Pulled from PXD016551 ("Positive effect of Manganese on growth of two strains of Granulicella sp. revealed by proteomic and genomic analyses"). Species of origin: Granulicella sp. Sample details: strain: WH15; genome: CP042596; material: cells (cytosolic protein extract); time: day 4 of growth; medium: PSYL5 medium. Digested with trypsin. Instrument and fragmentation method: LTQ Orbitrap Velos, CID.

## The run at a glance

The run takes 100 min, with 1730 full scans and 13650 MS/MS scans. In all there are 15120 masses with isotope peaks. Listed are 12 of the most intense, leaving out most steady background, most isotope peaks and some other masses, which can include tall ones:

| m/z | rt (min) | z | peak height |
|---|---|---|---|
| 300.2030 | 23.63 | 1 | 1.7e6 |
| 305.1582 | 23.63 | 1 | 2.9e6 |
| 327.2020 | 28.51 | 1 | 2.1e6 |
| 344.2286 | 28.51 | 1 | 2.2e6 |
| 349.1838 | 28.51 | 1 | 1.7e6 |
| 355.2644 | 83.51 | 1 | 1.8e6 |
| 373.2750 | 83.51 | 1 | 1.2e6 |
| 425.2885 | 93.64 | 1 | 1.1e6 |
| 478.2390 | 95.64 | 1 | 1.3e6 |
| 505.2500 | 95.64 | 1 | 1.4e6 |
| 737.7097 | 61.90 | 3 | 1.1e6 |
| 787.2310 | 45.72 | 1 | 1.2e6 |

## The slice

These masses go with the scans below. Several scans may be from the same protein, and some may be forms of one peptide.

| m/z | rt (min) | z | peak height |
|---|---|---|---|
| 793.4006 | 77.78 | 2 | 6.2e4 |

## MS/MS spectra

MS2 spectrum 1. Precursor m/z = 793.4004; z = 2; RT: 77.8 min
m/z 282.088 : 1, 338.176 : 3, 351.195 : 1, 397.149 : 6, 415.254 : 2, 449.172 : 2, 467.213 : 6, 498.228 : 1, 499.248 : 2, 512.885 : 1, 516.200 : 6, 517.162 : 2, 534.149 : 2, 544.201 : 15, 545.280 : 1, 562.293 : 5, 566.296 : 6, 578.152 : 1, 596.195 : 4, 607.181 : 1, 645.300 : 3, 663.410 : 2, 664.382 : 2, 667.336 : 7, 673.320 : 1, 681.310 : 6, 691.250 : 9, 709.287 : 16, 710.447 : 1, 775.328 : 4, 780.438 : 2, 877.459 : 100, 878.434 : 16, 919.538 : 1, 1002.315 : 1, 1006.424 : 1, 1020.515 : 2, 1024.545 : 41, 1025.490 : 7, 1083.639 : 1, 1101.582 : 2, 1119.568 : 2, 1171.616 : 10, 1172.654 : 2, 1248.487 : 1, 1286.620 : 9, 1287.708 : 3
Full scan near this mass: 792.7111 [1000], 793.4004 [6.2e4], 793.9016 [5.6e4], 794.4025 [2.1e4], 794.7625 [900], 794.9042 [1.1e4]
Candidate peptides:
#1 EGIDFFPLTVEYR [confident, 99%]
Protein: Polyribonucleotide nucleotidyltransferase (pnp, A0A7W8E554, Granulicella aggregans)
Labelled peaks:
m/z 282.088 : 1 <?>, 338.176 : 3 <y2+>, 351.195 : 1 <?>, 397.149 : 6 <?>, 415.254 : 2 <?>, 449.172 : 2 <?>, 467.213 : 6 <y3+>, 498.228 : 1 <?>, 499.248 : 2 <?>, 512.885 : 1 <?>, 516.200 : 6 <?>, 517.162 : 2 <?>, 534.149 : 2 <?>, 544.201 : 15 <?>, 545.280 : 1 <?>, 562.293 : 5 <?>, 566.296 : 6 <y4+>, 578.152 : 1 <?>, 596.195 : 4 <?>, 607.181 : 1 <?>, 645.300 : 3 <?>, 663.410 : 2 <?>, 664.382 : 2 <?>, 667.336 : 7 <y5+>, 673.320 : 1 <?>, 681.310 : 6 <?>, 691.250 : 9 <?>, 709.287 : 16 <?>, 710.447 : 1 <?>, 775.328 : 4 <?>, 780.438 : 2 <y6+>, 877.459 : 100 <y7+>, 878.434 : 16 <?>, 919.538 : 1 <?>, 1002.315 : 1 <?>, 1006.424 : 1 <?>, 1020.515 : 2 <b9+>, 1024.545 : 41 <y8+>, 1025.490 : 7 <?>, 1083.639 : 1 <?>, 1101.582 : 2 <b10-H2O+>, 1119.568 : 2 <b10+>, 1171.616 : 10 <y9+>, 1172.654 : 2 <?>, 1248.487 : 1 <?>, 1286.620 : 9 <y10+>, 1287.708 : 3 <?>

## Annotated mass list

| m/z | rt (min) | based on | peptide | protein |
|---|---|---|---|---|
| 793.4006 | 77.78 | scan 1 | EGIDFFPLTVEYR | pnp |